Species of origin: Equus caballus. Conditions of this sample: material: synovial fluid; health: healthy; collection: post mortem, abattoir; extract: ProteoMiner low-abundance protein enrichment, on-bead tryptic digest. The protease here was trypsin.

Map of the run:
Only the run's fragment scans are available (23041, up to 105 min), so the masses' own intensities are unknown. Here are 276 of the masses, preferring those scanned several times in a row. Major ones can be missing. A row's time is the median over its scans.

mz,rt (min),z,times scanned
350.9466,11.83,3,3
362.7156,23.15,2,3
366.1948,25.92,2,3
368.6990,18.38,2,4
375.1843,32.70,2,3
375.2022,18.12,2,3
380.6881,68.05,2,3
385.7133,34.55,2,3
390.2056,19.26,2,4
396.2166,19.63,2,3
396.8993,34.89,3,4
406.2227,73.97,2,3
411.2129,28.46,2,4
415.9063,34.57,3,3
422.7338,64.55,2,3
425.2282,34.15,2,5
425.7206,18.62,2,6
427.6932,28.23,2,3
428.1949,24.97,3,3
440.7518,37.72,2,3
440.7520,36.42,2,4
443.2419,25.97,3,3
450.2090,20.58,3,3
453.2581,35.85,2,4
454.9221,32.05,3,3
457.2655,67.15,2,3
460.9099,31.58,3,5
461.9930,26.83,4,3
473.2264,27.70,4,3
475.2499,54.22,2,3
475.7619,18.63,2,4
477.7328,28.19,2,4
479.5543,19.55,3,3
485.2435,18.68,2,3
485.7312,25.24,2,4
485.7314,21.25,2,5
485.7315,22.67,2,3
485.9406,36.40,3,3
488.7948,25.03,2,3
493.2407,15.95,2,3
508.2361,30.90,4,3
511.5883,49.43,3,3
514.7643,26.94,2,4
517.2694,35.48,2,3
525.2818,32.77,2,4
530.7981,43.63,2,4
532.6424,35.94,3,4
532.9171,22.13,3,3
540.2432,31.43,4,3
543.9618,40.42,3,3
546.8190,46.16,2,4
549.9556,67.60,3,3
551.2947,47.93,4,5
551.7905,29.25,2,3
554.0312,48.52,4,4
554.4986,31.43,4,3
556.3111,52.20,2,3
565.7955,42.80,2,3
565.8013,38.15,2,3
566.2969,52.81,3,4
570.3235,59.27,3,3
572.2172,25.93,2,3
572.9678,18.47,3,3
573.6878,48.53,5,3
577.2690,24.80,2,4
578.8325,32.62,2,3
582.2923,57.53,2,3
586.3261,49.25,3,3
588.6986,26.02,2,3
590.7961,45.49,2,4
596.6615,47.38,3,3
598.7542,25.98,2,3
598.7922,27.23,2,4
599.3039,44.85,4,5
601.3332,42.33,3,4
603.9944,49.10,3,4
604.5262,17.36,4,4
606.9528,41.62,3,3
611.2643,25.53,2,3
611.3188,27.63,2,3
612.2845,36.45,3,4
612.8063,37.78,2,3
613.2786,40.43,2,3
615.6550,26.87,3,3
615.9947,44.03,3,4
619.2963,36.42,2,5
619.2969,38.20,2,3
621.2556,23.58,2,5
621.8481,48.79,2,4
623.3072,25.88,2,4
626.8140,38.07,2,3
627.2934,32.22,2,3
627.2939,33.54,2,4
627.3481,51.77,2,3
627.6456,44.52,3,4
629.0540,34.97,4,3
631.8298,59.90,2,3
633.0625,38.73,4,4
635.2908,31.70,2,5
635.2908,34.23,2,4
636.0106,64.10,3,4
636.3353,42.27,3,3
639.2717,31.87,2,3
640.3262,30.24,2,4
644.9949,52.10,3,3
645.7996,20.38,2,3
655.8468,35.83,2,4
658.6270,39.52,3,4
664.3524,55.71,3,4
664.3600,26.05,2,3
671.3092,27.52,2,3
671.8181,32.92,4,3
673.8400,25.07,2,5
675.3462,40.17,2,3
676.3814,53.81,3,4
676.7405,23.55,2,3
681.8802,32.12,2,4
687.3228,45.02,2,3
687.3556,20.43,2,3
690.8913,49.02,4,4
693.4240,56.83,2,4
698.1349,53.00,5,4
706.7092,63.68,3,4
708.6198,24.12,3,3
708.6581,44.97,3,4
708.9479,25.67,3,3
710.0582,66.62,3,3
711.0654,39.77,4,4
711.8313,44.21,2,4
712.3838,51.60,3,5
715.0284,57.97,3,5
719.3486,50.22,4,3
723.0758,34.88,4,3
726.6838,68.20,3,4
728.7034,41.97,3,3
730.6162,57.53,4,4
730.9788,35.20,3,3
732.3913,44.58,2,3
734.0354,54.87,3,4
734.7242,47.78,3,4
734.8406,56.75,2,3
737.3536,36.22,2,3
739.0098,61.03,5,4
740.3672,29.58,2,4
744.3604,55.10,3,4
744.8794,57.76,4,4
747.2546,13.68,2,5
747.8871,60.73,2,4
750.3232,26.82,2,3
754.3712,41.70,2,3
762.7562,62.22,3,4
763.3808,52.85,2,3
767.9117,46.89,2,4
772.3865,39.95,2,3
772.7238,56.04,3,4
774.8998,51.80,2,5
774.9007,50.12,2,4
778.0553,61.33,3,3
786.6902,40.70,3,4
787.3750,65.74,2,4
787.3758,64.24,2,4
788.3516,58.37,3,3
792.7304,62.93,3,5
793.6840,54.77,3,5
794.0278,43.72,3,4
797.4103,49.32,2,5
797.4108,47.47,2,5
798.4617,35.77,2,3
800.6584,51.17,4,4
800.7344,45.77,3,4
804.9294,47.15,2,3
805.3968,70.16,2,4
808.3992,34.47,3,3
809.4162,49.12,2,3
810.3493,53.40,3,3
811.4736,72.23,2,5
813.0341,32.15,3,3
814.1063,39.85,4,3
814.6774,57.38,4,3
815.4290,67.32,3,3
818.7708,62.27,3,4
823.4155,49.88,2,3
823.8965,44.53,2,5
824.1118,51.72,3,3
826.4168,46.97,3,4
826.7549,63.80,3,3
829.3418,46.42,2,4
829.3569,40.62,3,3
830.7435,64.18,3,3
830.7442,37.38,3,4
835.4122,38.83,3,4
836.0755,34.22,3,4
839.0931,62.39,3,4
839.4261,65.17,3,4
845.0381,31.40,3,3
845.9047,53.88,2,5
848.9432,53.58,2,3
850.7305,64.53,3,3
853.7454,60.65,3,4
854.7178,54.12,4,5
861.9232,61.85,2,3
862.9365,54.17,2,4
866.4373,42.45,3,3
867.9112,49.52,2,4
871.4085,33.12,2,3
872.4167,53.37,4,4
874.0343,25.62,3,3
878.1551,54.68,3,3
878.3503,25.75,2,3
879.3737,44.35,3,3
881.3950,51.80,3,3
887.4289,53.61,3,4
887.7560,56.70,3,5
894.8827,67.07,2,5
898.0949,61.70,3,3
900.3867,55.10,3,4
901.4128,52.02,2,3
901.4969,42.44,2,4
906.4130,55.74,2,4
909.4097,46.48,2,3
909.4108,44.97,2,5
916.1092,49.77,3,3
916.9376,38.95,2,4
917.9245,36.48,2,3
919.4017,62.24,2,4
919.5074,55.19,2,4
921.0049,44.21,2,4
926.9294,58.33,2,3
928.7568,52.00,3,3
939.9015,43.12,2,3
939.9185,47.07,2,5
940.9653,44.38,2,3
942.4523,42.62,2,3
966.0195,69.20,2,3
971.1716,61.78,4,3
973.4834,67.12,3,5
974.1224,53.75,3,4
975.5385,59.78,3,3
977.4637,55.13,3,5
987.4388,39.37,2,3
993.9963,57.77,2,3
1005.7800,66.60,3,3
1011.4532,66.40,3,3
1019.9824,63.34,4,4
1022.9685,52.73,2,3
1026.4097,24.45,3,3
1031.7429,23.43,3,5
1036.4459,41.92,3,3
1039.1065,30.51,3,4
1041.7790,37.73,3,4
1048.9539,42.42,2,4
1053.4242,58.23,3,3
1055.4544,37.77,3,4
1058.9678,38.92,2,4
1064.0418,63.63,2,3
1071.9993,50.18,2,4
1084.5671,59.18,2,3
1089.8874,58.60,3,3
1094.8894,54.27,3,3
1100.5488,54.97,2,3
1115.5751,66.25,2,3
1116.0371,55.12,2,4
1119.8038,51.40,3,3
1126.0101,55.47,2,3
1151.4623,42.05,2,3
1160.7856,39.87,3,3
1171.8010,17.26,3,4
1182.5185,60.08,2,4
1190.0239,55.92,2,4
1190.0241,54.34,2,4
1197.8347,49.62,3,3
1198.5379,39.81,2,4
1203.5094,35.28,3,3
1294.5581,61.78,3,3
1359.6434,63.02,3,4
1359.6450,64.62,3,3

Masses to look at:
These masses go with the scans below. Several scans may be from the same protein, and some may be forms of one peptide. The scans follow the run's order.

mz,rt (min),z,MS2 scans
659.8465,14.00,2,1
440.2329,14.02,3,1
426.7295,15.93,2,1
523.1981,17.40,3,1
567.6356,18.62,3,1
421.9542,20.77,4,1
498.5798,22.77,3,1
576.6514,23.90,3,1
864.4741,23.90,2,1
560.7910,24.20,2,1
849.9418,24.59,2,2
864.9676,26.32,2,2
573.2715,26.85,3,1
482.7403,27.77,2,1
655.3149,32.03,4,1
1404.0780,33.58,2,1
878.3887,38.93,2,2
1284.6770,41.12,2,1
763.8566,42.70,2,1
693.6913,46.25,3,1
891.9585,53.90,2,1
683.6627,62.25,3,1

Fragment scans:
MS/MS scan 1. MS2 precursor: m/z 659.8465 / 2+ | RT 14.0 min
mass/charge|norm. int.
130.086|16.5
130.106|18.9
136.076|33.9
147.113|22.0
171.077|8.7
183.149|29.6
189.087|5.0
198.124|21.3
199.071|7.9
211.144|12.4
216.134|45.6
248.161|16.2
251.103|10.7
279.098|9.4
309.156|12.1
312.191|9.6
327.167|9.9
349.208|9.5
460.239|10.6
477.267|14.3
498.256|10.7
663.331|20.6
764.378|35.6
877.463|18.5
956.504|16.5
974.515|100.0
Rank 1: ESKPLTGEQTTK 99%
Source protein: Fibronectin (FN1, Q28377)
Peak labels: 974.515 y9; 216.134 internal SK; 764.378 y7; 183.149 internal PL-28; 147.113 y1; 198.124 internal SK-18; 663.331 y6; 877.463 y8; 956.504 y9-18; 130.086 y1-17; 248.161 y2; 477.267 y4; 211.144 internal PL; 498.256 internal PLTGE; 460.239 y4-17; 327.167 b3-18; 312.191 internal PLT; 349.208 y3; 199.071 b2-18; 189.087 a2

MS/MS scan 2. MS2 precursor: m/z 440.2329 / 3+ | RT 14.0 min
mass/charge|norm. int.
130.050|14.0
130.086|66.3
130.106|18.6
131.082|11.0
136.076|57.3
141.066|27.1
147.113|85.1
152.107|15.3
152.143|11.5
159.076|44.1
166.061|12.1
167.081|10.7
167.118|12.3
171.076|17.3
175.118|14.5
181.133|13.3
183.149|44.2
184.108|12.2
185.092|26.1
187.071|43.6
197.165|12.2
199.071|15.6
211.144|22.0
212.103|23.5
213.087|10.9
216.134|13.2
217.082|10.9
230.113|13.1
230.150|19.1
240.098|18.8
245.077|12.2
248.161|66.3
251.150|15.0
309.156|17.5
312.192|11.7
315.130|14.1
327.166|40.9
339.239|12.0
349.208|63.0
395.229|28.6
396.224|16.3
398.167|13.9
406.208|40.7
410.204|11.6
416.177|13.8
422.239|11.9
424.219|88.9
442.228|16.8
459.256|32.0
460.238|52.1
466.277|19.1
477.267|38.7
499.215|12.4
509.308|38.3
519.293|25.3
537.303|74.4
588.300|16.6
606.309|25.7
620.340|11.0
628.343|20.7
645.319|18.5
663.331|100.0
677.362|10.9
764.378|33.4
The same neutral mass as scan 1, in a different charge state and at about the same time. Shared peaks include that scan's y1, y2, y3, y4, y6 and y7.
Rank 1: ESKPLTGEQTTK 99%
Source protein: Fibronectin (FN1, Q28377)
Peak labels: 663.331 y6; 424.219 b4-18; 147.113 y1; 537.303 b5-18; 130.086 y1-17; 248.161 y2; 349.208 y3; 460.238 y4-17; 183.149 internal PL-28; 159.076 internal TG; 187.071 internal GE; 327.166 b3-18; 477.267 y4; 764.378 y7; 459.256 y4-18; 141.066 internal TG-18; 606.309 y5; 212.103 internal QT-18; 211.144 internal PL; 230.150 y2-18; 645.319 y6-18; 442.228 b4; 588.300 y5-18; 199.071 b2-18; 315.130 internal GEQ; 416.177 internal TGEQ; 216.134 internal SK; 230.113 internal QT; 339.239 internal KPL; 312.192 internal PLT; 131.082 internal TG-28; 217.082 b2

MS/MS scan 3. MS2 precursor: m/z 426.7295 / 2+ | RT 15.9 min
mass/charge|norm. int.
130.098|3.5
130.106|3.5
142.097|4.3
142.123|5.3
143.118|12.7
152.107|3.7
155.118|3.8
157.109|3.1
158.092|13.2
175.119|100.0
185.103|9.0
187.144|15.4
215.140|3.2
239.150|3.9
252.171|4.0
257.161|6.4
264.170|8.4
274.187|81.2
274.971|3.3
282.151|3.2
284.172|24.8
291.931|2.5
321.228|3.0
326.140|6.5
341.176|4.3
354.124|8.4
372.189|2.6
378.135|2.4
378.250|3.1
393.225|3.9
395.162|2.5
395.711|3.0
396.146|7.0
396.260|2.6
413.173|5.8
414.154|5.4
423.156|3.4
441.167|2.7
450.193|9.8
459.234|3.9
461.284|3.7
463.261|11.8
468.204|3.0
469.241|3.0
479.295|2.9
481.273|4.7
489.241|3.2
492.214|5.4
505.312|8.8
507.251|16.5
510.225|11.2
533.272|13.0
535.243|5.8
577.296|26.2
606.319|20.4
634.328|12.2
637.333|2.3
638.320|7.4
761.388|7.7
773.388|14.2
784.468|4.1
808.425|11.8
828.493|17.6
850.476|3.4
Rank 1: TIKPDVR with an aluminium ion in place of three protons (+23.958 Da) (unlocalised) 90%
Source protein: Fibronectin (FN1, Q28377)
Peak labels: 175.119 y1; 274.187 y2; 187.144 a2; 158.092 y1-17; 510.225 y4; 638.320 y5; 396.146 y3-17; 257.161 y2-17; 413.173 y3; 492.214 y4-18; 215.140 b2; 157.109 y1-18; 395.162 y3-18

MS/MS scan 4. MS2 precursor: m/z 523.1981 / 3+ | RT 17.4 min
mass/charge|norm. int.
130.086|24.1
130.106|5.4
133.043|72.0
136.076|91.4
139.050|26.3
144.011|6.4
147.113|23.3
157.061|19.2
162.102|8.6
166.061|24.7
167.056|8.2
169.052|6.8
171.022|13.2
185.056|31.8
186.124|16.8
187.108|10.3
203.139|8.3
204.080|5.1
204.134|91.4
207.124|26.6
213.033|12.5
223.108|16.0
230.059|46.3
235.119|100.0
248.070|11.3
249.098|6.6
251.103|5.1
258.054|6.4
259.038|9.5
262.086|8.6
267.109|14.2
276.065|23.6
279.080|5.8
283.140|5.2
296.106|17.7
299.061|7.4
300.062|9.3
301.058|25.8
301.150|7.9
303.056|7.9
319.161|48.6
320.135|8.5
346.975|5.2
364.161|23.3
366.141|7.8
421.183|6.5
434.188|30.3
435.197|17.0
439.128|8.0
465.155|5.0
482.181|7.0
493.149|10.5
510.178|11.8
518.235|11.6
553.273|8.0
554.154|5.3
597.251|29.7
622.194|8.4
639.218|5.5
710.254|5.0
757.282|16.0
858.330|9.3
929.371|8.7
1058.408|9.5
Rank 1: C(cam)DPHEATC(cam)YDDGK 99%
Source protein: Fibronectin (FN1, Q28377)
Peak labels: 235.119 internal PH; 136.076 imm Y; 204.134 y2; 133.043 a1; 319.161 y3; 434.188 y4; 597.251 y5; 207.124 internal PH-28; 130.086 y1-17; 276.065 b2; 364.161 internal PHE; 147.113 y1; 435.197 internal PHEA; 186.124 y2-18; 757.282 y6; 267.109 internal HE; 510.178 b4; 248.070 a2; 187.108 y2-17; 1058.408 y9; 858.330 y7; 929.371 y8; 262.086 internal TC(cam); 439.128 internal C(cam)YD; 301.150 y3-18; 482.181 a4; 249.098 internal HE-18; 258.054 b2-18; 639.218 b5; 554.154 internal C(cam)YDD; 710.254 b6

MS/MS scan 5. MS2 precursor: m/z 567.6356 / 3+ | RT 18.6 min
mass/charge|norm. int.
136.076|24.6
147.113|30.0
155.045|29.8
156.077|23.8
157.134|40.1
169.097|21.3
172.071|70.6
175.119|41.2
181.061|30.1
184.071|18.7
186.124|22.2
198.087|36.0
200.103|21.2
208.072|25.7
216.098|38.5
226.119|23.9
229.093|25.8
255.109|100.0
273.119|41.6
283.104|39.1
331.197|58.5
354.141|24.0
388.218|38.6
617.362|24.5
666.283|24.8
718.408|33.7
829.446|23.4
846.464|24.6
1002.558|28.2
Rank 1: GNGAAISQGVQTTK(cam)PSK 65%
Source protein: a variant or close relative of Immmunoglobulin lambda light chain variable region (IGL, A0A0A1E981), if the peptide is right
Peak labels: 255.109 internal SQG-18; 172.071 b2; 331.197 y3; 273.119 internal SQG; 283.104 b4-17; 388.218 internal TTK(cam); 216.098 internal SQ; 198.087 internal SQ-18; 718.408 y6; 147.113 y1; 155.045 b2-17; 1002.558 y9; 229.093 b3; 846.464 y7; 617.362 y5; 354.141 b5-17; 829.446 y7-17; 200.103 internal GAA

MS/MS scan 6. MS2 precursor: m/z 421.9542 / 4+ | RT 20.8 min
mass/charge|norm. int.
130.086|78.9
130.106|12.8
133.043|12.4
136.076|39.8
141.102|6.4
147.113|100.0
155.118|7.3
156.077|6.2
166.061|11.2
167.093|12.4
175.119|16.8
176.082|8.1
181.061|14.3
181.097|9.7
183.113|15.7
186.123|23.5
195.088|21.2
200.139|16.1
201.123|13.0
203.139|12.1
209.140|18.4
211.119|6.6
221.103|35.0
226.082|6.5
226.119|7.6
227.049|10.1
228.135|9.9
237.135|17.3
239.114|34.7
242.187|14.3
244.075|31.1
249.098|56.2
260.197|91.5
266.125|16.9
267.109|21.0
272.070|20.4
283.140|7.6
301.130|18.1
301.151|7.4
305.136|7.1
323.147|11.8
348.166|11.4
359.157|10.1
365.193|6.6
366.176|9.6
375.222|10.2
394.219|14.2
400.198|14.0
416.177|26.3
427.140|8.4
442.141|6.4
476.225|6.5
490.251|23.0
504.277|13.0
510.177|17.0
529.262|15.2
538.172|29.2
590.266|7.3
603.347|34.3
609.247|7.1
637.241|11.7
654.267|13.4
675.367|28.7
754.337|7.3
Rank 1: EC(cam)EHVQNLGKDDLK 90%
Source protein: Afamin (AFM, F7B3I5)
Peak labels: 147.113 y1; 260.197 y2; 130.086 y1-17; 538.172 b4-18; 675.367 y6; 416.177 internal GKDD; 490.251 y4; 272.070 b2-18; 242.187 y2-18; 133.043 imm C(cam); 637.241 b5-18; 348.166 internal EHV-18; 375.222 y3; 359.157 internal KDD; 366.176 internal EHV; 427.140 internal C(cam)EH; 301.151 internal GKD; 365.193 internal HVQ

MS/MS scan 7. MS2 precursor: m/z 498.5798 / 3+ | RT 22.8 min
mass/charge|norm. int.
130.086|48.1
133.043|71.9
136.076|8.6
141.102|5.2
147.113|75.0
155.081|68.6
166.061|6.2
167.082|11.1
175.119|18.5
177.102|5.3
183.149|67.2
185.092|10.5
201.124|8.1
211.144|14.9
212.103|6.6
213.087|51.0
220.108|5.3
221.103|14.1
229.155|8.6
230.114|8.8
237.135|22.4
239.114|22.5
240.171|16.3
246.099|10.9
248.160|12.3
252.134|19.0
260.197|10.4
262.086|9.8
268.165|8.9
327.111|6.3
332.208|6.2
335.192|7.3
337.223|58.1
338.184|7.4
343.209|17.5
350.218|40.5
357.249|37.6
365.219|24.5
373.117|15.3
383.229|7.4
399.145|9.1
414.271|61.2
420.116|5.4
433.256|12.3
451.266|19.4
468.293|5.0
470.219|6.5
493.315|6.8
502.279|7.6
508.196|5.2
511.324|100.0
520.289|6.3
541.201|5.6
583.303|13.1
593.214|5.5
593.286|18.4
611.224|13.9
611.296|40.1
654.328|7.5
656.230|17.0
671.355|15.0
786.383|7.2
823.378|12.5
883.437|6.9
Rank 1: IVHTC(cam)PDC(cam)PGPIK 99%
Source protein: Fetuin B (FETUB, F6RRV1)
Peak labels: 511.324 y5; 147.113 y1; 133.043 imm C(cam); 155.081 internal PG; 183.149 internal PI-28; 414.271 y4; 213.087 internal PD; 130.086 y1-17; 350.218 b3; 611.296 b5; 357.249 y3; 365.219 internal PGPI; 239.114 internal HT; 237.135 internal VH; 451.266 b4; 252.134 internal PGP; 593.286 b5-18; 373.117 internal C(cam)PD; 671.355 y6; 211.144 internal PI; 221.103 internal HT-18; 583.303 a5; 823.378 b7; 433.256 b4-18; 185.092 internal PD-28; 260.197 y2; 262.086 internal TC(cam); 399.145 internal HTC(cam); 268.165 internal GPI; 654.328 y6-17; 338.184 internal VHT; 786.383 y7; 883.437 y8; 332.208 b3-18

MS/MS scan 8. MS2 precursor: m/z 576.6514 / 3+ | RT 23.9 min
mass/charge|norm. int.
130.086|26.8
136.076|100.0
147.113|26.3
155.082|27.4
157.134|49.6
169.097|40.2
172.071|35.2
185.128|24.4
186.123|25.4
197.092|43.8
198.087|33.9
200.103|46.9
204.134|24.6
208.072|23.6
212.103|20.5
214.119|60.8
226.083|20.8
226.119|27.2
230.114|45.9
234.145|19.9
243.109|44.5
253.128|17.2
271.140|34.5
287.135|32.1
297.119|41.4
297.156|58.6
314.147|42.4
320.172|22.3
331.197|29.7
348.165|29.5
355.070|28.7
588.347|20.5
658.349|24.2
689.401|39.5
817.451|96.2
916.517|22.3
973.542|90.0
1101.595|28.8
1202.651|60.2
Rank 1: VNGAAITQGVQTTRPSK 99%
Source protein: a variant or close relative of Immmunoglobulin lambda light chain variable region (IGL, A0A0A1E981)
Peak labels: 817.451 y7; 973.542 y9; 214.119 b2; 1202.651 y11; 157.134 internal AI-28; 200.103 internal GAA; 230.114 internal TQ; 243.109 internal NGA; 197.092 b2-17; 314.147 internal NGAA; 172.071 internal NG; 271.140 b3; 287.135 internal TQG; 331.197 y3; 1101.595 y10; 130.086 y1-17; 147.113 y1; 186.123 a2; 185.128 internal AI; 916.517 y8; 588.347 y5; 212.103 internal TQ-18; 234.145 y2; 253.128 b3-18

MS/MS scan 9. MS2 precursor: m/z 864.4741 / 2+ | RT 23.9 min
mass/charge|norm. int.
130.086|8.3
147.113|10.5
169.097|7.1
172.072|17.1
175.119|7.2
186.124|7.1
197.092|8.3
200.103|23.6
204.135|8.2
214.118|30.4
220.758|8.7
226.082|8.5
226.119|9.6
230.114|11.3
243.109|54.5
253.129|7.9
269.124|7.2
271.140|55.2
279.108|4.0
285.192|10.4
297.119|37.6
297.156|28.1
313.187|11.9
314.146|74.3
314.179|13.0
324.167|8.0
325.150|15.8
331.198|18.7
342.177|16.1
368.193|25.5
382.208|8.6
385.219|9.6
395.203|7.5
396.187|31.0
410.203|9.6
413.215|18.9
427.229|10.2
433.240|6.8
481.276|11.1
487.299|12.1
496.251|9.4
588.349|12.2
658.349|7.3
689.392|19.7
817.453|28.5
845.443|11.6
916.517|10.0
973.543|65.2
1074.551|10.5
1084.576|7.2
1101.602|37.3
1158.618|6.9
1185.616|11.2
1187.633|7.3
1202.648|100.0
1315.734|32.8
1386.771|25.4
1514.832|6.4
The same neutral mass as scan 8, in a different charge state and at about the same time. Recurring here: that scan's y1, y3, y5, y7, y8, y9, y10 and y11.
Rank 1: VNGAAITQGVQTTRPSK 98%
Source protein: a variant or close relative of Immmunoglobulin lambda light chain variable region (IGL, A0A0A1E981)
Peak labels: 1202.648 y11; 314.146 internal NGAA; 973.543 y9; 271.140 b3; 243.109 internal NGA; 1101.602 y10; 1315.734 y12; 396.187 b5-17; 214.118 b2; 817.453 y7; 1386.771 y13; 200.103 internal GAA; 689.392 y6; 413.215 b5; 331.198 y3; 172.072 internal NG; 342.177 b4; 325.150 b4-17; 588.349 y5; 487.299 y4; 313.187 y3-18; 230.114 internal TQ; 1185.616 y11-17; 147.113 y1; 916.517 y8; 385.219 a5; 197.092 b2-17; 130.086 y1-17; 324.167 b4-18; 253.129 b3-18; 395.203 b5-18; 1084.576 y10-17; 186.124 a2; 1514.832 y15

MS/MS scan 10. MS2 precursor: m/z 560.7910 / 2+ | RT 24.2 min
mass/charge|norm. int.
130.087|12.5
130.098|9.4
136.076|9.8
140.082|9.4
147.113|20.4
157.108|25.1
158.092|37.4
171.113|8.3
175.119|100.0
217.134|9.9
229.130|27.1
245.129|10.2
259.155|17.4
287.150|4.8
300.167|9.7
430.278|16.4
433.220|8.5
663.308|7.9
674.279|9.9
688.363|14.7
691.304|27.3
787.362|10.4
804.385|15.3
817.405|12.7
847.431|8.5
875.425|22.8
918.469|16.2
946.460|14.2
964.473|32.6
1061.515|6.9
Rank 1: RFEEELAAR 99%
Source protein: Nucleobindin-1 (NUCB1, A0A3Q2KN19)
Peak labels: 175.119 y1; 158.092 y1-17; 964.473 y8; 691.304 b5; 229.130 y2-17; 157.108 y1-18; 875.425 b7; 430.278 y4; 918.469 a8; 804.385 b6; 688.363 y6; 946.460 b8; 817.405 y7; 787.362 b6-17; 674.279 b5-17; 300.167 y3-17; 433.220 b3; 847.431 a7; 663.308 a5; 287.150 b2-17

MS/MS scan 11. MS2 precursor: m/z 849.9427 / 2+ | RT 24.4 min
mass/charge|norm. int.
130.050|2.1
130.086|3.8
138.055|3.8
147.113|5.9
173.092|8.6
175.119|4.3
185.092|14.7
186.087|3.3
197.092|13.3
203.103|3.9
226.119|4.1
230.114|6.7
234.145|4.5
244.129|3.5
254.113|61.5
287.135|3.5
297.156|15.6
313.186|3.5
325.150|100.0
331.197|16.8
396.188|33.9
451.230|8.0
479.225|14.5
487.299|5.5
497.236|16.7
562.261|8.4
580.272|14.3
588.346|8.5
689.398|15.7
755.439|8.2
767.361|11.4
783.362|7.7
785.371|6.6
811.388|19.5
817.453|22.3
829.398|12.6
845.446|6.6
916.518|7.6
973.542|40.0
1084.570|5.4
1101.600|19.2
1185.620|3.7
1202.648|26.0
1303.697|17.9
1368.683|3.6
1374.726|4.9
Rank 1: VN(-nh3)GAATTQGVQTTRPSK 75%
Source protein: a variant or close relative of Immmunoglobulin lambda light chain variable region (IGL, A0A0A1E981), if the peptide is right
Peak labels: 325.150 b4; 254.113 b3; 973.542 y9; 396.188 b5; 1202.648 y11; 817.453 y7; 1101.600 y10; 1303.697 y12; 331.197 y3; 497.236 b6; 689.398 y6; 297.156 a4; 185.092 internal PS; 479.225 b6-18; 580.272 b7-18; 197.092 b2; 173.092 internal AT; 588.346 y5; 783.362 b9; 916.518 y8; 230.114 internal TQ; 147.113 y1; 487.299 y4; 1084.570 y10-17; 1374.726 y13; 234.145 y2; 226.119 a3; 203.103 internal TT; 130.086 y1-17; 1185.620 y11-17; 1368.683 b14; 287.135 internal TQG; 244.129 internal AAT; 313.186 y3-18; 186.087 internal QG

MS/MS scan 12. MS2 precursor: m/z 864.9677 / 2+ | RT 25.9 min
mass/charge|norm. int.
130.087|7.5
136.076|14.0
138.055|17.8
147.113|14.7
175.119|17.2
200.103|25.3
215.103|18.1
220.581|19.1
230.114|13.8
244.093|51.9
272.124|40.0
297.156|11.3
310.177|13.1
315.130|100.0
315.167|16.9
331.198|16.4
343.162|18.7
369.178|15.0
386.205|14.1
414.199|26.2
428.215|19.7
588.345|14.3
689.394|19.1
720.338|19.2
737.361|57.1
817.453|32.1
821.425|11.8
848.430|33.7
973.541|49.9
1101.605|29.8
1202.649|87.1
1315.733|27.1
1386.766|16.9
Against scan 9, this peptide measures about 0.99 Da heavier. Shared peaks include that scan's y5, y6, y7, y9, y10, y11, y12 and y13. Shifted by that mass: scan 9's b2 to 215.103, b3 to 272.124, b4 to 343.162, b5 to 414.199.
Rank 1: VN(deam)GAAITQGVQTTRPSK 95%
Source protein: a variant or close relative of Immmunoglobulin lambda light chain variable region (IGL, A0A0A1E981)
Peak labels: 315.130 internal N(deam)GAA; 1202.649 y11; 244.093 internal N(deam)GA; 973.541 y9; 272.124 b3; 817.453 y7; 1101.605 y10; 1315.733 y12; 414.199 b5; 200.103 internal GAA; 689.394 y6; 343.162 b4; 215.103 b2; 315.167 a4; 1386.766 y13; 331.198 y3; 147.113 y1; 588.345 y5; 386.205 a5; 230.114 internal TQ; 130.087 y1-17

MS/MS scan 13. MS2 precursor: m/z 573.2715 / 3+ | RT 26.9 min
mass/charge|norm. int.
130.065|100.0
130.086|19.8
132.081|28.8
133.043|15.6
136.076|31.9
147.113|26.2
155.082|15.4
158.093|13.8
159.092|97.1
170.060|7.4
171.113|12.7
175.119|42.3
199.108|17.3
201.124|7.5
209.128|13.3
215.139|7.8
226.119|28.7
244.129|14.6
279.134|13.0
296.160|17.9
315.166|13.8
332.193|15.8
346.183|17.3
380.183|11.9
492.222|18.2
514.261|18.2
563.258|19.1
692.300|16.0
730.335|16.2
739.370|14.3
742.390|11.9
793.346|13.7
Rank 1: GNDKVPGAWTEAC(cam)GQK 99%
Source protein: 10-formyltetrahydrofolate dehydrogenase (ALDH1L1, H9H007)
Peak labels: 159.092 imm W; 226.119 internal PGA; 147.113 y1; 130.086 y1-17; 563.258 y5; 492.222 y4; 514.261 b5; 692.300 y6; 332.193 y3; 133.043 imm C(cam); 739.370 b8; 315.166 y3-17; 793.346 y7

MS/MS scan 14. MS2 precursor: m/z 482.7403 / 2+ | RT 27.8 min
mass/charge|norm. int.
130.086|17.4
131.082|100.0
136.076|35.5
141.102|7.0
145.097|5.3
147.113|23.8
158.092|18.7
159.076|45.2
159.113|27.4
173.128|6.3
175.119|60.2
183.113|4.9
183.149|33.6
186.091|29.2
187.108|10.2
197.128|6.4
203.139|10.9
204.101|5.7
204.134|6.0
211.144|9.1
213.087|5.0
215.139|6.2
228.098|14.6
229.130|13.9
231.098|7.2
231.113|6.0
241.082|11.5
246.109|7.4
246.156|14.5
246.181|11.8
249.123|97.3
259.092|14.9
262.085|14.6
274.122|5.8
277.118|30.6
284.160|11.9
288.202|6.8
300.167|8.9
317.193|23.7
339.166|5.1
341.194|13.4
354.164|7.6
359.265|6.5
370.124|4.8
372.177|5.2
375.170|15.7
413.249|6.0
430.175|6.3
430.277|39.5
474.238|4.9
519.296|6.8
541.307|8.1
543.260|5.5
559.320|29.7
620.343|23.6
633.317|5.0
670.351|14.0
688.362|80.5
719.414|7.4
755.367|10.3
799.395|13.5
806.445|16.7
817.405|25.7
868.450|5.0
Compared with scan 10, this peptide measures about 156.10 Da lighter. The peaks in common include scan 10's y1, y4, y6 and y7. Shifted by that mass: scan 10's b3 to 277.118 (b2 here).
Rank 1: FEEELAAR 99%
Source protein: Nucleobindin-1 (NUCB1, A0A3Q2KN19)
Peak labels: 249.123 a2; 688.362 y6; 175.119 y1; 430.277 y4; 277.118 b2; 559.320 y5; 817.405 y7; 317.193 y3; 158.092 y1-17; 259.092 internal EE; 246.156 y2; 670.351 y6-18; 229.130 y2-17; 799.395 y7-18; 241.082 internal EE-18; 300.167 y3-17; 541.307 y5-18; 354.164 internal EEL-18; 231.098 internal EE-28; 413.249 y4-17; 372.177 internal EEL

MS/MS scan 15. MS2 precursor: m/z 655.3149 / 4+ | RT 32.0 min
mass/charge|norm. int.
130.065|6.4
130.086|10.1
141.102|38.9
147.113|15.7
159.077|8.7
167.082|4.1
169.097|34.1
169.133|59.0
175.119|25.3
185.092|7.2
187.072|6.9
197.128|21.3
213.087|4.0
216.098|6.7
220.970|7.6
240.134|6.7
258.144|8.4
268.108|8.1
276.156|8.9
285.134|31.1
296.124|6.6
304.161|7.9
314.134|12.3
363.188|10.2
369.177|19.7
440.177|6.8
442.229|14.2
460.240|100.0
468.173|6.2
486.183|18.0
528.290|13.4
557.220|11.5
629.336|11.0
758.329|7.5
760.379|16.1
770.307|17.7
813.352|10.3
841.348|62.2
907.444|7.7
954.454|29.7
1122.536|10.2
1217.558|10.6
Rank 1: FHPDTGDAPVPAPVGDQKDVDPSEK 90%
Source protein: Nucleobindin-1 (NUCB1, A0A3Q2KN19)
Peak labels: 460.240 y4; 841.348 b8; 285.134 b2; 369.177 internal PVGD; 486.183 internal PDTGD; 770.307 b7; 147.113 y1; 442.229 y4-18; 314.134 internal PDT; 557.220 internal PDTGDA; 1217.558 y11; 813.352 a8; 363.188 y3; 130.086 y1-17; 276.156 y2; 258.144 y2-18; 296.124 internal PDT-18

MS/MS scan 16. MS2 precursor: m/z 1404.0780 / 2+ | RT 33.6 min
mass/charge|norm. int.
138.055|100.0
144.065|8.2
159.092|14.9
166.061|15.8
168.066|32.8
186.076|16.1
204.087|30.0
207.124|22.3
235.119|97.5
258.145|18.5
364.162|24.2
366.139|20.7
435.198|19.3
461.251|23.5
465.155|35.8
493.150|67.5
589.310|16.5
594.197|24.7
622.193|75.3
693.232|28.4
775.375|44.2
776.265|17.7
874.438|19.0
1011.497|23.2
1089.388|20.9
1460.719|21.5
Rank 1: C(pyrocam)DPHEATC(cam)YDDGKTYHVGEQWQK 35%
Source protein: Fibronectin (FN1, Q28377), if the peptide is right
Peak labels: 235.119 internal PH; 622.193 b5; 493.150 b4; 775.375 y6; 465.155 a4; 693.232 b6; 594.197 a5; 364.162 internal PHE; 461.251 y3; 1011.497 y8; 207.124 internal PH-28; 1460.719 y12; 435.198 internal PHEA; 874.438 y7; 258.145 y2-17; 776.265 b7-18; 589.310 y4; 159.092 imm W

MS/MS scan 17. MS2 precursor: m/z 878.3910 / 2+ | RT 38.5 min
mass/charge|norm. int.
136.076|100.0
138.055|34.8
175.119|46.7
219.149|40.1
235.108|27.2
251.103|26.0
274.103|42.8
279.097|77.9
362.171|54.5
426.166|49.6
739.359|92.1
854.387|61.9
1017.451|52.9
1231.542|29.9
Rank 1: YDFVDVYN(deam)GHANGQR 98%
Source protein: Procollagen C-endopeptidase enhancer 2 (PCOLCE2, A0A5F5PKQ8)
Peak labels: 136.076 imm Y; 739.359 y7; 279.097 b2; 854.387 y8; 362.171 internal DFV; 1017.451 y9; 426.166 b3; 175.119 y1; 1231.542 y11; 251.103 a2

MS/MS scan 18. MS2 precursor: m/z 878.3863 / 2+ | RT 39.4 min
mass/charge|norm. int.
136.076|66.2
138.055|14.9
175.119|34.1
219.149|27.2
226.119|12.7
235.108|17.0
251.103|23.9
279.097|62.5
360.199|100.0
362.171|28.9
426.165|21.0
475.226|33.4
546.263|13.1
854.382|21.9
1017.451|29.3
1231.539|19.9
Same precursor as scan 17. A modification may sit on another residue here, which would move the fragments between the two sites. The peaks in common include that scan's b2, b3, y1, y8, y9 and y11.
Rank 1: YDFVDVYNGHAN(deam)GQR 98%
Source protein: Procollagen C-endopeptidase enhancer 2 (PCOLCE2, A0A5F5PKQ8)
Peak labels: 360.199 y3; 136.076 imm Y; 279.097 b2; 175.119 y1; 475.226 y4; 1017.451 y9; 362.171 internal DFV; 251.103 a2; 854.382 y8; 426.165 b3; 1231.539 y11; 546.263 y5

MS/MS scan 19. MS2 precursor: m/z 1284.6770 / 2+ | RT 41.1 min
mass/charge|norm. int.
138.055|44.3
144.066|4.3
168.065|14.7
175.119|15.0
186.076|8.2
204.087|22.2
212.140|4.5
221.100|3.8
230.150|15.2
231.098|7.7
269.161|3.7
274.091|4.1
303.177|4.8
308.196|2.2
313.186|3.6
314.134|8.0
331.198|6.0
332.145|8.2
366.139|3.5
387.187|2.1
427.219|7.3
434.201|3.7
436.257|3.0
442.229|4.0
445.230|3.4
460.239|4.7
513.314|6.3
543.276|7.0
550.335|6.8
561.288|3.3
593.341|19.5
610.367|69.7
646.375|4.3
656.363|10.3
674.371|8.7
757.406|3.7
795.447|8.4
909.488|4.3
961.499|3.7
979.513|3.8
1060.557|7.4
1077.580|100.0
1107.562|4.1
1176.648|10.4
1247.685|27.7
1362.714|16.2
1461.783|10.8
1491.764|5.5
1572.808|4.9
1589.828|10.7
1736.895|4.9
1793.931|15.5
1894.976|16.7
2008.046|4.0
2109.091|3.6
Rank 1: TKTETITGFQVDAVPANGQPPIQR 99%
Source protein: Fibronectin (FN1, Q28377)
Peak labels: 1077.580 y10; 610.367 y5; 1247.685 y12; 593.341 y5-17; 1894.976 y18; 1362.714 y13; 1793.931 y17; 230.150 b2; 175.119 y1; 1461.783 y14; 1589.828 y15; 1176.648 y11; 656.363 b6-18; 674.371 b6; 795.447 y7; 332.145 internal TET; 314.134 internal TET-18; 231.098 internal TE; 1060.557 y10-17; 543.276 b5-18; 513.314 y4; 331.198 b3; 1491.764 b14; 1572.808 y15-17; 1736.895 y16; 303.177 y2; 460.239 b4; 212.140 b2-18; 646.375 a6; 909.488 y8; 1107.562 b10; 442.229 b4-18; 2008.046 y19; 979.513 b9; 434.201 internal TGFQ; 961.499 b9-18; 757.406 b7-18; 313.186 b3-18; 2109.091 y20; 445.230 internal TETI; 561.288 b5; 436.257 internal QPPI; 308.196 internal PPI

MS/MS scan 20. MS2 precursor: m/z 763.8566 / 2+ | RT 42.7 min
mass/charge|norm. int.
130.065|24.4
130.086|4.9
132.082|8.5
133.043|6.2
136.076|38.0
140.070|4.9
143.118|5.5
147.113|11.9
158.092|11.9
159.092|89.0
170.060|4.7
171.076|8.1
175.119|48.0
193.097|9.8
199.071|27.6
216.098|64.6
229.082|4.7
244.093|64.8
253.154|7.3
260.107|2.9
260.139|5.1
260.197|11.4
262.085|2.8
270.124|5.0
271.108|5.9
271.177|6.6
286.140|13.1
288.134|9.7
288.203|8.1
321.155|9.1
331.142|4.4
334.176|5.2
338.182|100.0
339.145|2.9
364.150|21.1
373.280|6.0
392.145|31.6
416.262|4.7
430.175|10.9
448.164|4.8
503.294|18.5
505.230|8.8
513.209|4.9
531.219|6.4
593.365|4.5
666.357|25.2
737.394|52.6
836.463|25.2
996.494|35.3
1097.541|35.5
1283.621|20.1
Rank 1: (cam)-GEWTC(cam)VAYSQLR 70%
Source protein: Fibronectin (FN1, Q28377), if the peptide is right
Peak labels: 159.092 imm W; 244.093 b2; 216.098 a2; 737.394 y6; 175.119 y1; 136.076 imm Y; 1097.541 y9; 996.494 y8; 666.357 y5; 836.463 y7; 1283.621 y10; 503.294 y4; 158.092 y1-17; 430.175 b3; 288.134 internal WT; 288.203 y2; 271.177 y2-17; 531.219 b4; 133.043 imm C(cam); 334.176 internal VAY; 260.139 internal WT-28; 270.124 internal WT-18; 513.209 b4-18; 448.164 internal WTC(cam); 416.262 y3; 331.142 internal C(cam)VA; 260.107 internal C(cam)V; 262.085 internal TC(cam)

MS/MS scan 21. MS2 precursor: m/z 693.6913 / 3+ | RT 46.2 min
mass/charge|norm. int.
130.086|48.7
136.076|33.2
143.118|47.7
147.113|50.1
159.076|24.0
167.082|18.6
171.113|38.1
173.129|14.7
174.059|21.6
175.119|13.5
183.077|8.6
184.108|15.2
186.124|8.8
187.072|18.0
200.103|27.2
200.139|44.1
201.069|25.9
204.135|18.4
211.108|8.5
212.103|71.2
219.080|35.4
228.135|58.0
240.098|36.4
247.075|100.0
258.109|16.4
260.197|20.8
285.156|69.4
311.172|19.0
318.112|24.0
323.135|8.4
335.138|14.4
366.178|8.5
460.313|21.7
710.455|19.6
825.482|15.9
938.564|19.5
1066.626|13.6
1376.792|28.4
Rank 1: MDAQQEPNVQLDHLSLLK 99%
Source protein: Nucleobindin-1 (NUCB1, A0A3Q2KN19)
Peak labels: 247.075 b2; 147.113 y1; 130.086 y1-17; 219.080 a2; 1376.792 y12; 318.112 b3; 460.313 y4; 260.197 y2; 710.455 y6; 938.564 y8; 311.172 internal PNV; 825.482 y7; 1066.626 y9; 366.178 internal LDH

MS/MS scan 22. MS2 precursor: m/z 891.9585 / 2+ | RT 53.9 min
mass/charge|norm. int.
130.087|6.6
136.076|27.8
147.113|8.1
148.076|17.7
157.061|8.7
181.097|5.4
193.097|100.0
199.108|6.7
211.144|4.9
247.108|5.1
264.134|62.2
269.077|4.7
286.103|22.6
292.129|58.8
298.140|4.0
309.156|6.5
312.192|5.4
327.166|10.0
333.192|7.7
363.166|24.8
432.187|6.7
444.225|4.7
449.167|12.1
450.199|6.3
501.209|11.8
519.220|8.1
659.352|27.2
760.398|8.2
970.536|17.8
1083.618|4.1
Rank 1: (cam)-YAASSYLPLTPTQWK 70%
Source protein: a variant or close relative of Immmunoglobulin lambda light chain variable region (IGL, A0A0A1E981), if the peptide is right
Peak labels: 193.097 a1; 264.134 a2; 292.129 b2; 136.076 imm Y; 659.352 y5; 363.166 b3; 970.536 y8; 327.166 internal PTQ; 760.398 y6; 519.220 b5-18; 147.113 y1; 333.192 y2; 199.108 internal TP; 432.187 b4-18; 130.087 y1-17; 309.156 internal PTQ-18; 450.199 b4; 312.192 internal PLT; 181.097 internal TP-18; 211.144 internal LP; 444.225 y3-17; 1083.618 y9

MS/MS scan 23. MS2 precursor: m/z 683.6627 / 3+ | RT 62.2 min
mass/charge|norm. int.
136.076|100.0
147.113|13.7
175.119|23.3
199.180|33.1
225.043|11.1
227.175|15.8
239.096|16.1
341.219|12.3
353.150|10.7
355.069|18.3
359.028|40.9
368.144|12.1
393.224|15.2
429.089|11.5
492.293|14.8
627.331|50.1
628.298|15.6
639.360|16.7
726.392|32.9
Rank 1: LLNLDGTC(cam)ADSYSFVFAR 90%
Source protein: Retinol-binding protein 4 (RBP4, Q28369)
Peak labels: 136.076 imm Y; 199.180 a2; 726.392 y6; 175.119 y1; 639.360 y5; 227.175 b2; 393.224 y3; 492.293 y4; 341.219 b3

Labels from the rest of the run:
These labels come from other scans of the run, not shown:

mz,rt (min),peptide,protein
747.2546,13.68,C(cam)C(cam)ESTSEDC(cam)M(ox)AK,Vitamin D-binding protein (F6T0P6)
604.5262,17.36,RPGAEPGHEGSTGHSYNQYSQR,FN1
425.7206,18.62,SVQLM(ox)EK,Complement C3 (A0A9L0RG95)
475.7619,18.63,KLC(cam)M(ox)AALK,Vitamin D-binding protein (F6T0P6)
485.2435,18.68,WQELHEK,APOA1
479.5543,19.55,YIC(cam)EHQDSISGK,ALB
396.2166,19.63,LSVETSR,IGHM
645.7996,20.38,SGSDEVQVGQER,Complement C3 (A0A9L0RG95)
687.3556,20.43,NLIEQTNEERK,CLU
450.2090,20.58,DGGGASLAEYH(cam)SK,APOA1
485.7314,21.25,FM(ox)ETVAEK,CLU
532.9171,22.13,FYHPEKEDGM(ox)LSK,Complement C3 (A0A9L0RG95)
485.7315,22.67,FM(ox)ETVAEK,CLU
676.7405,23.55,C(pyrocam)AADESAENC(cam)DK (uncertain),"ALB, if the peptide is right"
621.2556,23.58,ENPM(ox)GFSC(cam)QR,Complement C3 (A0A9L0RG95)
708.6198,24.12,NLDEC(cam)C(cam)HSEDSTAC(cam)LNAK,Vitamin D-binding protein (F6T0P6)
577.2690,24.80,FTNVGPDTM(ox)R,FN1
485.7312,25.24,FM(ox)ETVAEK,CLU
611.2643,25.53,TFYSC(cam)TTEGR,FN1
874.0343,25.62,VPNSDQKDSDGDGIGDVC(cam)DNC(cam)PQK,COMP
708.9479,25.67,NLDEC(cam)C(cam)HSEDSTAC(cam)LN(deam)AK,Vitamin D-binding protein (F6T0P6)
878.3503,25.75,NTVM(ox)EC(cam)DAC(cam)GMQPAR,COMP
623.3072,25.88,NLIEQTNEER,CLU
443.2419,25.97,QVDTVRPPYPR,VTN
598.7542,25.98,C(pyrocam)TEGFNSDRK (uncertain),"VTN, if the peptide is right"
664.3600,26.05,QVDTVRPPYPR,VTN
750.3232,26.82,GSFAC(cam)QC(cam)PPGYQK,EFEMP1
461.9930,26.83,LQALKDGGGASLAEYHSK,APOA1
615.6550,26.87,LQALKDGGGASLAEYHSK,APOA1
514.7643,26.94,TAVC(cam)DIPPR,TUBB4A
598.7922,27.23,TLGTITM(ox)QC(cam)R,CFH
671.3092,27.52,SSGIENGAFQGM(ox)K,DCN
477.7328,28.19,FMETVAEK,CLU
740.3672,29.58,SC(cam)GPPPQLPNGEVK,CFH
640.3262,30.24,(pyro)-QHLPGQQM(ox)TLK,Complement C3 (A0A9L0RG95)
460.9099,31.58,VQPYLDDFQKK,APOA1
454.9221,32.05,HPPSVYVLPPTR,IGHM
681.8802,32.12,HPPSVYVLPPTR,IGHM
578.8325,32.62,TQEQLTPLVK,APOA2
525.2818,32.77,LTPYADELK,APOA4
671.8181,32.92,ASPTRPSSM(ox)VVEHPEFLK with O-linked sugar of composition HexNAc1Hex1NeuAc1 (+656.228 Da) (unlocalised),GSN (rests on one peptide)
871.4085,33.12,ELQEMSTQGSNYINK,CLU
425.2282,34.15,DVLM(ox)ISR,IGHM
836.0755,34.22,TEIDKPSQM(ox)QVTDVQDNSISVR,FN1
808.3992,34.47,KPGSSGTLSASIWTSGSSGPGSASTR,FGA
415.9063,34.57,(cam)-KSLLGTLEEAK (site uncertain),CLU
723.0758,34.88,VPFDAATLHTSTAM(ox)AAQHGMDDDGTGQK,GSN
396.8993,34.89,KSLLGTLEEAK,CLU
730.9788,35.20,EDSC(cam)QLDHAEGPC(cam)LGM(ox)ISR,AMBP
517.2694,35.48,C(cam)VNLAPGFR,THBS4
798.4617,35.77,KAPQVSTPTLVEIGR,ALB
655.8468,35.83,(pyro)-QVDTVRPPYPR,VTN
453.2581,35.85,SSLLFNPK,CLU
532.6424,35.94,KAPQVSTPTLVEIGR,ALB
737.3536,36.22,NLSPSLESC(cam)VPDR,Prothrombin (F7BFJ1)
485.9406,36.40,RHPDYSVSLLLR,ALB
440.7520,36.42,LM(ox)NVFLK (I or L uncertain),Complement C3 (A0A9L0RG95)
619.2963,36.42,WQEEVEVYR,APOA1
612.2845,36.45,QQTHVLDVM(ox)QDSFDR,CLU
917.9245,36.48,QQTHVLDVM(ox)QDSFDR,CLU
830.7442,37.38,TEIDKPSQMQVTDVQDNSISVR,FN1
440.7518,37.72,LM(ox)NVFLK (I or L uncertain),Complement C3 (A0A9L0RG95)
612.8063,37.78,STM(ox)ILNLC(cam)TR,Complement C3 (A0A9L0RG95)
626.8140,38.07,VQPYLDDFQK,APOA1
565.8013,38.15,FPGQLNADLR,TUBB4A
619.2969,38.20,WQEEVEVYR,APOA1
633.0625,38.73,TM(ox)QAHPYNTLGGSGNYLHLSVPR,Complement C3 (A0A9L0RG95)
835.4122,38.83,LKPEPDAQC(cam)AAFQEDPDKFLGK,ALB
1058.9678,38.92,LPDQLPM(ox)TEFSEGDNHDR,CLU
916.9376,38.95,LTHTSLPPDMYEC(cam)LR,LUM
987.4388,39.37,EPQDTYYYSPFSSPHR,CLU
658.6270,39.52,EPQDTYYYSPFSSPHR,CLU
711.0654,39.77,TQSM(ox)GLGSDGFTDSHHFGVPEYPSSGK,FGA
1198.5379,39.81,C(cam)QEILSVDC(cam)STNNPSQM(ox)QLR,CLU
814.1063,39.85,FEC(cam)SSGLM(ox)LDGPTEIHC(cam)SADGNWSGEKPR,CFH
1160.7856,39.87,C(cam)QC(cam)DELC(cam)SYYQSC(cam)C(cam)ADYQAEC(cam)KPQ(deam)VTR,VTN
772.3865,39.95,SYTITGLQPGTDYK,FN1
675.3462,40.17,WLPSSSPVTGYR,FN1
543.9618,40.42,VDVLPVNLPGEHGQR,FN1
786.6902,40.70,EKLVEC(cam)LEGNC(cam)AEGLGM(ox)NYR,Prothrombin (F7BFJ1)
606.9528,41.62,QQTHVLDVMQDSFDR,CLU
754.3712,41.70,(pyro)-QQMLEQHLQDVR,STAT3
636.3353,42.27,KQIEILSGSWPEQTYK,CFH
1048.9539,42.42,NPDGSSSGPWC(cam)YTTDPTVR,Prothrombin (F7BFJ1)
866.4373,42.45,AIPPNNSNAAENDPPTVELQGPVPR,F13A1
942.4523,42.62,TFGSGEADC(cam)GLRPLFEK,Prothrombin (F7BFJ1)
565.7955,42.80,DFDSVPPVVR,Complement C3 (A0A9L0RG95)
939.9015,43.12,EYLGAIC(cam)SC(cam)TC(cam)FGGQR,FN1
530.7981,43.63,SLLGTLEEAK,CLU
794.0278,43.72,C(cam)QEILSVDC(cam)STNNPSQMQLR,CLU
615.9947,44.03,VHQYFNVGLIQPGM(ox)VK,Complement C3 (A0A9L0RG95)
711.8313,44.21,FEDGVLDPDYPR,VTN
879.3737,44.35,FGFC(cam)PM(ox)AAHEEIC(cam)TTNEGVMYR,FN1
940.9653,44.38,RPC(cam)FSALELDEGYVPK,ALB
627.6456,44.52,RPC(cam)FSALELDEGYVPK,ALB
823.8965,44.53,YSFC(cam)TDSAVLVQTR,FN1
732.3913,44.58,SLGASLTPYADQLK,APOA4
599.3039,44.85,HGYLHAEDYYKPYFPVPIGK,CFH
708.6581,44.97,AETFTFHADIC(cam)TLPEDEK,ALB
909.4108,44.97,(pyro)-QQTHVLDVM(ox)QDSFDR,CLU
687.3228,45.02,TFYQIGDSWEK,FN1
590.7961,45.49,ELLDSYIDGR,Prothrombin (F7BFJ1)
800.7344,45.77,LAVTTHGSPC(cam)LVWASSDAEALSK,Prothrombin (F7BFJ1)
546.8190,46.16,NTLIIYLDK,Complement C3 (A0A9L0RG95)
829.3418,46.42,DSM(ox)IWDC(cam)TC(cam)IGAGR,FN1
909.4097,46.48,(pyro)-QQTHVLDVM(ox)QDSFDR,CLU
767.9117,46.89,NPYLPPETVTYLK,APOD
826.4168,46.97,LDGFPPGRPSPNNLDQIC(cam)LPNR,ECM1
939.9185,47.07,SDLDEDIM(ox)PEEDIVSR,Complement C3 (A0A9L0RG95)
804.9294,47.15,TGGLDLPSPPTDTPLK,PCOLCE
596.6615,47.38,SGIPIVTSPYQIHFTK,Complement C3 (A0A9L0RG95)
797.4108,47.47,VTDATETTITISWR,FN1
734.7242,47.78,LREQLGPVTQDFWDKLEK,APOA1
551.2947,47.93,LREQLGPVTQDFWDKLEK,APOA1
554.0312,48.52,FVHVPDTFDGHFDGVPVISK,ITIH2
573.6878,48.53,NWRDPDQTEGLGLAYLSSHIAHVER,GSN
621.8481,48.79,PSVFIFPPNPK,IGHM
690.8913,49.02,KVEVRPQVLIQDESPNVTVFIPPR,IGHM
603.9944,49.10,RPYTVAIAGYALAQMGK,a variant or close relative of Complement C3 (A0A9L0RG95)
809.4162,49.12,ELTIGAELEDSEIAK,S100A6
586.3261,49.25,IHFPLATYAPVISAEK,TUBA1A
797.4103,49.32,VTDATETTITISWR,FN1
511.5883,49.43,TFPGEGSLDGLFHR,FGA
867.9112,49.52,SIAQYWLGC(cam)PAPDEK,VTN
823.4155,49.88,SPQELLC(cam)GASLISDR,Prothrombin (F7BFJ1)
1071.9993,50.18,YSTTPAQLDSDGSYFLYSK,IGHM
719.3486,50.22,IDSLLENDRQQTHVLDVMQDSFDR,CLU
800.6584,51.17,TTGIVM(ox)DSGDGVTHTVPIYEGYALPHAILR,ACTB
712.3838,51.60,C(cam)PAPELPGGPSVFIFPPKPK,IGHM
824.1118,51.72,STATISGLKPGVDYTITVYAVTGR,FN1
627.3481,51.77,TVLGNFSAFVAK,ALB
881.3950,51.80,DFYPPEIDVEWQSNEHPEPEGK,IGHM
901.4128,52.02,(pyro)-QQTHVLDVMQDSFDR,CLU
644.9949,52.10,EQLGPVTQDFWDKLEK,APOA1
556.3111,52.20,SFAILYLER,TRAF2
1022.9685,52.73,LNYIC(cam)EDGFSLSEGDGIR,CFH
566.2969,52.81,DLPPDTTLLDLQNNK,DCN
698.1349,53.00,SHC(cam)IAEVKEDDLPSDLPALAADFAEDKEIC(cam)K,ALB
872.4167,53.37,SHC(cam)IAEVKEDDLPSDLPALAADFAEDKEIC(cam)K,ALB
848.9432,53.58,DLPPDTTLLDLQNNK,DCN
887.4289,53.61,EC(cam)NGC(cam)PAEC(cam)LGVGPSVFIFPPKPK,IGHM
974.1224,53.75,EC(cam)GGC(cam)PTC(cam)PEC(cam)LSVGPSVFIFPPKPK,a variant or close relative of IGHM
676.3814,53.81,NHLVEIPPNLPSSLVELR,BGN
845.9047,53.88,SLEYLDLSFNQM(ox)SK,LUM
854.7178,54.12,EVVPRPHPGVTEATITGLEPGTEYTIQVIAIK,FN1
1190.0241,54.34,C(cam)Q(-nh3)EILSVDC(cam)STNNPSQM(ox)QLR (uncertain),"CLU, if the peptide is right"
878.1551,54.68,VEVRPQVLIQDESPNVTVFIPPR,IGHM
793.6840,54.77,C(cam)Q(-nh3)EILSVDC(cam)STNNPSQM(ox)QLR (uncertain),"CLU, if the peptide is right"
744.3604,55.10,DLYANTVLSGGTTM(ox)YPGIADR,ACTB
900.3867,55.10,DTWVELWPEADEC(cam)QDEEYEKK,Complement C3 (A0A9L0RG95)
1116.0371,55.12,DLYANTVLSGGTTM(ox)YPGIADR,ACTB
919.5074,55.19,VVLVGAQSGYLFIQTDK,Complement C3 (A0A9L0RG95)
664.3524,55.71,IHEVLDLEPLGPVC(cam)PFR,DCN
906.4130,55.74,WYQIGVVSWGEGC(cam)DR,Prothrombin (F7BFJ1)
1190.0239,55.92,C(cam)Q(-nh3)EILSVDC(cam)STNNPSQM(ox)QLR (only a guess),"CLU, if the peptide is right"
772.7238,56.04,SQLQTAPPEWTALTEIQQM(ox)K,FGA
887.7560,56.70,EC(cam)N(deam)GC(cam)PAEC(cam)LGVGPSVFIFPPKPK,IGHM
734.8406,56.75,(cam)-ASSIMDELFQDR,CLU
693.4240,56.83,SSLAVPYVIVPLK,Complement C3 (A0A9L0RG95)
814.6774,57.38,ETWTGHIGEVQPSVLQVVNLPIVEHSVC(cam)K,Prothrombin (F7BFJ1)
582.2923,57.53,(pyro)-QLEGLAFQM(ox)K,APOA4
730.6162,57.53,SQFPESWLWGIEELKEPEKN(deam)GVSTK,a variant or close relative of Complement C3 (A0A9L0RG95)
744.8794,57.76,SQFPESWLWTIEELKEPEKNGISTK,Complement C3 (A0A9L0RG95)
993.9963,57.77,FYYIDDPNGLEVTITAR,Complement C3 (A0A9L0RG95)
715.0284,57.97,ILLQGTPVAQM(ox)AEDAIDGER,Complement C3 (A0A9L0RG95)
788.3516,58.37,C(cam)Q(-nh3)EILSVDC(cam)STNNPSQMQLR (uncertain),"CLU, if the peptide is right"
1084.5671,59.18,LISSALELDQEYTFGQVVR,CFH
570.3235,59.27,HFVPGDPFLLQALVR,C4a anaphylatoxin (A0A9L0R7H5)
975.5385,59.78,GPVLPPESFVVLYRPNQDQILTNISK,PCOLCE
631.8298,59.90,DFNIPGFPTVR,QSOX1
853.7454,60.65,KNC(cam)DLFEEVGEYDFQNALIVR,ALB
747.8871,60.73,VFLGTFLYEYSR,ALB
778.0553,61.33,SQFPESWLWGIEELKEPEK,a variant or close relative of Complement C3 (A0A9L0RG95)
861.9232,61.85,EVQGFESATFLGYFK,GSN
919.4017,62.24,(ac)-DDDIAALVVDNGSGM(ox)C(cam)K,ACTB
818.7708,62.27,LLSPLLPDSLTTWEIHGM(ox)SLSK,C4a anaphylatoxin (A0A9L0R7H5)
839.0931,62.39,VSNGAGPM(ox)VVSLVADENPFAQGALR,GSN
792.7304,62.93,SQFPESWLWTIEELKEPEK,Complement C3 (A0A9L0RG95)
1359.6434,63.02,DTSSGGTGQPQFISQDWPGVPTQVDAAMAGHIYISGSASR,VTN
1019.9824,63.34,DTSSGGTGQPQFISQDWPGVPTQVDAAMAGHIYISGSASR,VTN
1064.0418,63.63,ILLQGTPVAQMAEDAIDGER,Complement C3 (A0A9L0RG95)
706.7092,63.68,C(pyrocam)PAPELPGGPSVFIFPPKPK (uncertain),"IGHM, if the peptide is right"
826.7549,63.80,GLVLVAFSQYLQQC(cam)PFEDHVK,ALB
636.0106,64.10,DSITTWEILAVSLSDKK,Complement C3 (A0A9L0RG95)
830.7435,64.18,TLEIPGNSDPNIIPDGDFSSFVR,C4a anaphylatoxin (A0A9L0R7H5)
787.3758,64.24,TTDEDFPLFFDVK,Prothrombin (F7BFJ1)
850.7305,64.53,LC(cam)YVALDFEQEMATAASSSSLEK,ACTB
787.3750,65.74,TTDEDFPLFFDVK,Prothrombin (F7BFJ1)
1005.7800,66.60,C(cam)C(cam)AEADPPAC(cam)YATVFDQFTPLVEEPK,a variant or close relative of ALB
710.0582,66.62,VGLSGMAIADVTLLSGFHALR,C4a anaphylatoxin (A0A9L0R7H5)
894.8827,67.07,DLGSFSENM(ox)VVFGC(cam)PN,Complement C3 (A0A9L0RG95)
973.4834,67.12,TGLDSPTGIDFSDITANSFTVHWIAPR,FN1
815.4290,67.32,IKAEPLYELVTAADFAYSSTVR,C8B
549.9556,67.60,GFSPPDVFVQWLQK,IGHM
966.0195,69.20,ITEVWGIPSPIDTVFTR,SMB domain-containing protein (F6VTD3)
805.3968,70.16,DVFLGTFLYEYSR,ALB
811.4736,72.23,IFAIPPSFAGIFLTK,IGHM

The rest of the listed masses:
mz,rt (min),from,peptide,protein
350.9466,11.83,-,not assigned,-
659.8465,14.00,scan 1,ESKPLTGEQTTK,FN1
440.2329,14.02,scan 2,ESKPLTGEQTTK,FN1
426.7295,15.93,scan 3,"TIKPDVR, carrying an aluminium ion in place of three protons (+23.958 Da) at an undetermined site",FN1
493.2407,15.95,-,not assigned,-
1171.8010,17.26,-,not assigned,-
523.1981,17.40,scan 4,C(cam)DPHEATC(cam)YDDGK,FN1
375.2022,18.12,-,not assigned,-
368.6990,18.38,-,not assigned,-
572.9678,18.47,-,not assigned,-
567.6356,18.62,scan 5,GNGAAISQGVQTTK(cam)PSK (uncertain),"a variant or close relative of IGL, if the peptide is right"
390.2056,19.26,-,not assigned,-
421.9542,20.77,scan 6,EC(cam)EHVQNLGKDDLK,AFM
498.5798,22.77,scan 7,IVHTC(cam)PDC(cam)PGPIK,FETUB
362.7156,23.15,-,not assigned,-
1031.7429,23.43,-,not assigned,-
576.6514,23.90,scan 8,VNGAAITQGVQTTRPSK,a variant or close relative of IGL
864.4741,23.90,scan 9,VNGAAITQGVQTTRPSK,a variant or close relative of IGL
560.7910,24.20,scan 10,RFEEELAAR,NUCB1
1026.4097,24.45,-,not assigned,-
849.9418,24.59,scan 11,VN(-nh3)GAATTQGVQTTRPSK (uncertain),"a variant or close relative of IGL, if the peptide is right"
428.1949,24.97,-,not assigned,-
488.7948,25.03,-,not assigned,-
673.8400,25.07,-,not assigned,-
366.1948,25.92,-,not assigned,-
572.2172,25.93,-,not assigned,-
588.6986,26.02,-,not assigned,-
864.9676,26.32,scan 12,VN(deam)GAAITQGVQTTRPSK,a variant or close relative of IGL
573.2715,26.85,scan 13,GNDKVPGAWTEAC(cam)GQK,ALDH1L1
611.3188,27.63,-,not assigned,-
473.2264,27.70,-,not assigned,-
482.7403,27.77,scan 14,FEEELAAR,NUCB1
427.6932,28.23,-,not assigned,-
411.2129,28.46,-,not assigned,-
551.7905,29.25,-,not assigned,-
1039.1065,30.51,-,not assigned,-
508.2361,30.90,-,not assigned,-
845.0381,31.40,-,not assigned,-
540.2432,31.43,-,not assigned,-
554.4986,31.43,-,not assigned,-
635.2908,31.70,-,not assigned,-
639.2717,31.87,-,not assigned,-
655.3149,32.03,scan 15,FHPDTGDAPVPAPVGDQKDVDPSEK,NUCB1
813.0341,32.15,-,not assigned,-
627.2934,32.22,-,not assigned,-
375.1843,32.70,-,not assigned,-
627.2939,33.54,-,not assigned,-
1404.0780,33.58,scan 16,C(pyrocam)DPHEATC(cam)YDDGKTYHVGEQWQK (only a guess),"FN1, if the peptide is right"
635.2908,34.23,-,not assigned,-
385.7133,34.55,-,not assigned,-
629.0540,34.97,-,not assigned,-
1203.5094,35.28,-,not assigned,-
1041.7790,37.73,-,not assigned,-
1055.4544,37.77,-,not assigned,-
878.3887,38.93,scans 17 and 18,YDFVDVYNGHAN(deam)GQR,PCOLCE2
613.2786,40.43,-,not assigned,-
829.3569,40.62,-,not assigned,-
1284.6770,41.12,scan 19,TKTETITGFQVDAVPANGQPPIQR,FN1
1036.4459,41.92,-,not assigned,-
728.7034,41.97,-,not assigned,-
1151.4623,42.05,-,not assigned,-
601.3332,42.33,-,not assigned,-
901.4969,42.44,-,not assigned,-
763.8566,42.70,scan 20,(cam)-GEWTC(cam)VAYSQLR (uncertain),"FN1, if the peptide is right"
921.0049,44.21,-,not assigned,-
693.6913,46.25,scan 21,MDAQQEPNVQLDHLSLLK,NUCB1
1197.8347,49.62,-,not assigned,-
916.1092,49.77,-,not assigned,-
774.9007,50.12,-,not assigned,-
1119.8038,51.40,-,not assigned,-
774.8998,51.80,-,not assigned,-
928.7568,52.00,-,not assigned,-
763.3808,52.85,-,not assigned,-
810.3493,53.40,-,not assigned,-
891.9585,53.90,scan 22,(cam)-YAASSYLPLTPTQWK (uncertain),"a variant or close relative of IGL, if the peptide is right"
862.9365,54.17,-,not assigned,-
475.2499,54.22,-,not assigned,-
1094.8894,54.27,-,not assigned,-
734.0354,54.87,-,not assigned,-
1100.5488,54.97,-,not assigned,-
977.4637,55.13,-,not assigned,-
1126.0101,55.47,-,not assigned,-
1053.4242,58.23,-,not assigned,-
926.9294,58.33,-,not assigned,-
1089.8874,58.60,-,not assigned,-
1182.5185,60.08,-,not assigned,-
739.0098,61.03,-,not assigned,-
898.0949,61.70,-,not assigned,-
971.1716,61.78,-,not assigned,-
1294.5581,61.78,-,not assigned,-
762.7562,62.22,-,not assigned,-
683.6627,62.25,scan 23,LLNLDGTC(cam)ADSYSFVFAR,RBP4
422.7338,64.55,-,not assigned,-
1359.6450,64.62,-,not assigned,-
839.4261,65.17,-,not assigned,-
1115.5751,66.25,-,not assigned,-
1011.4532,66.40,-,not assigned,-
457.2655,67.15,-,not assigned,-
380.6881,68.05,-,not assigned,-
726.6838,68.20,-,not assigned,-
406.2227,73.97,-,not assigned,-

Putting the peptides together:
- Scans 1, 2, 3, 4 and 19: 4 peptides of Fibronectin (FN1, Q28377). These scans cover residues 985-996, 1927-1957 and 2379-2391 of its 2477 residues. Scans 16 and 20 may belong here too.
- Scans 10, 14, 15 and 21: 4 peptides of Nucleobindin-1 (NUCB1, A0A3Q2KN19). These scans cover residues 136-153, 366-374 and 436-460 of its 477 residues.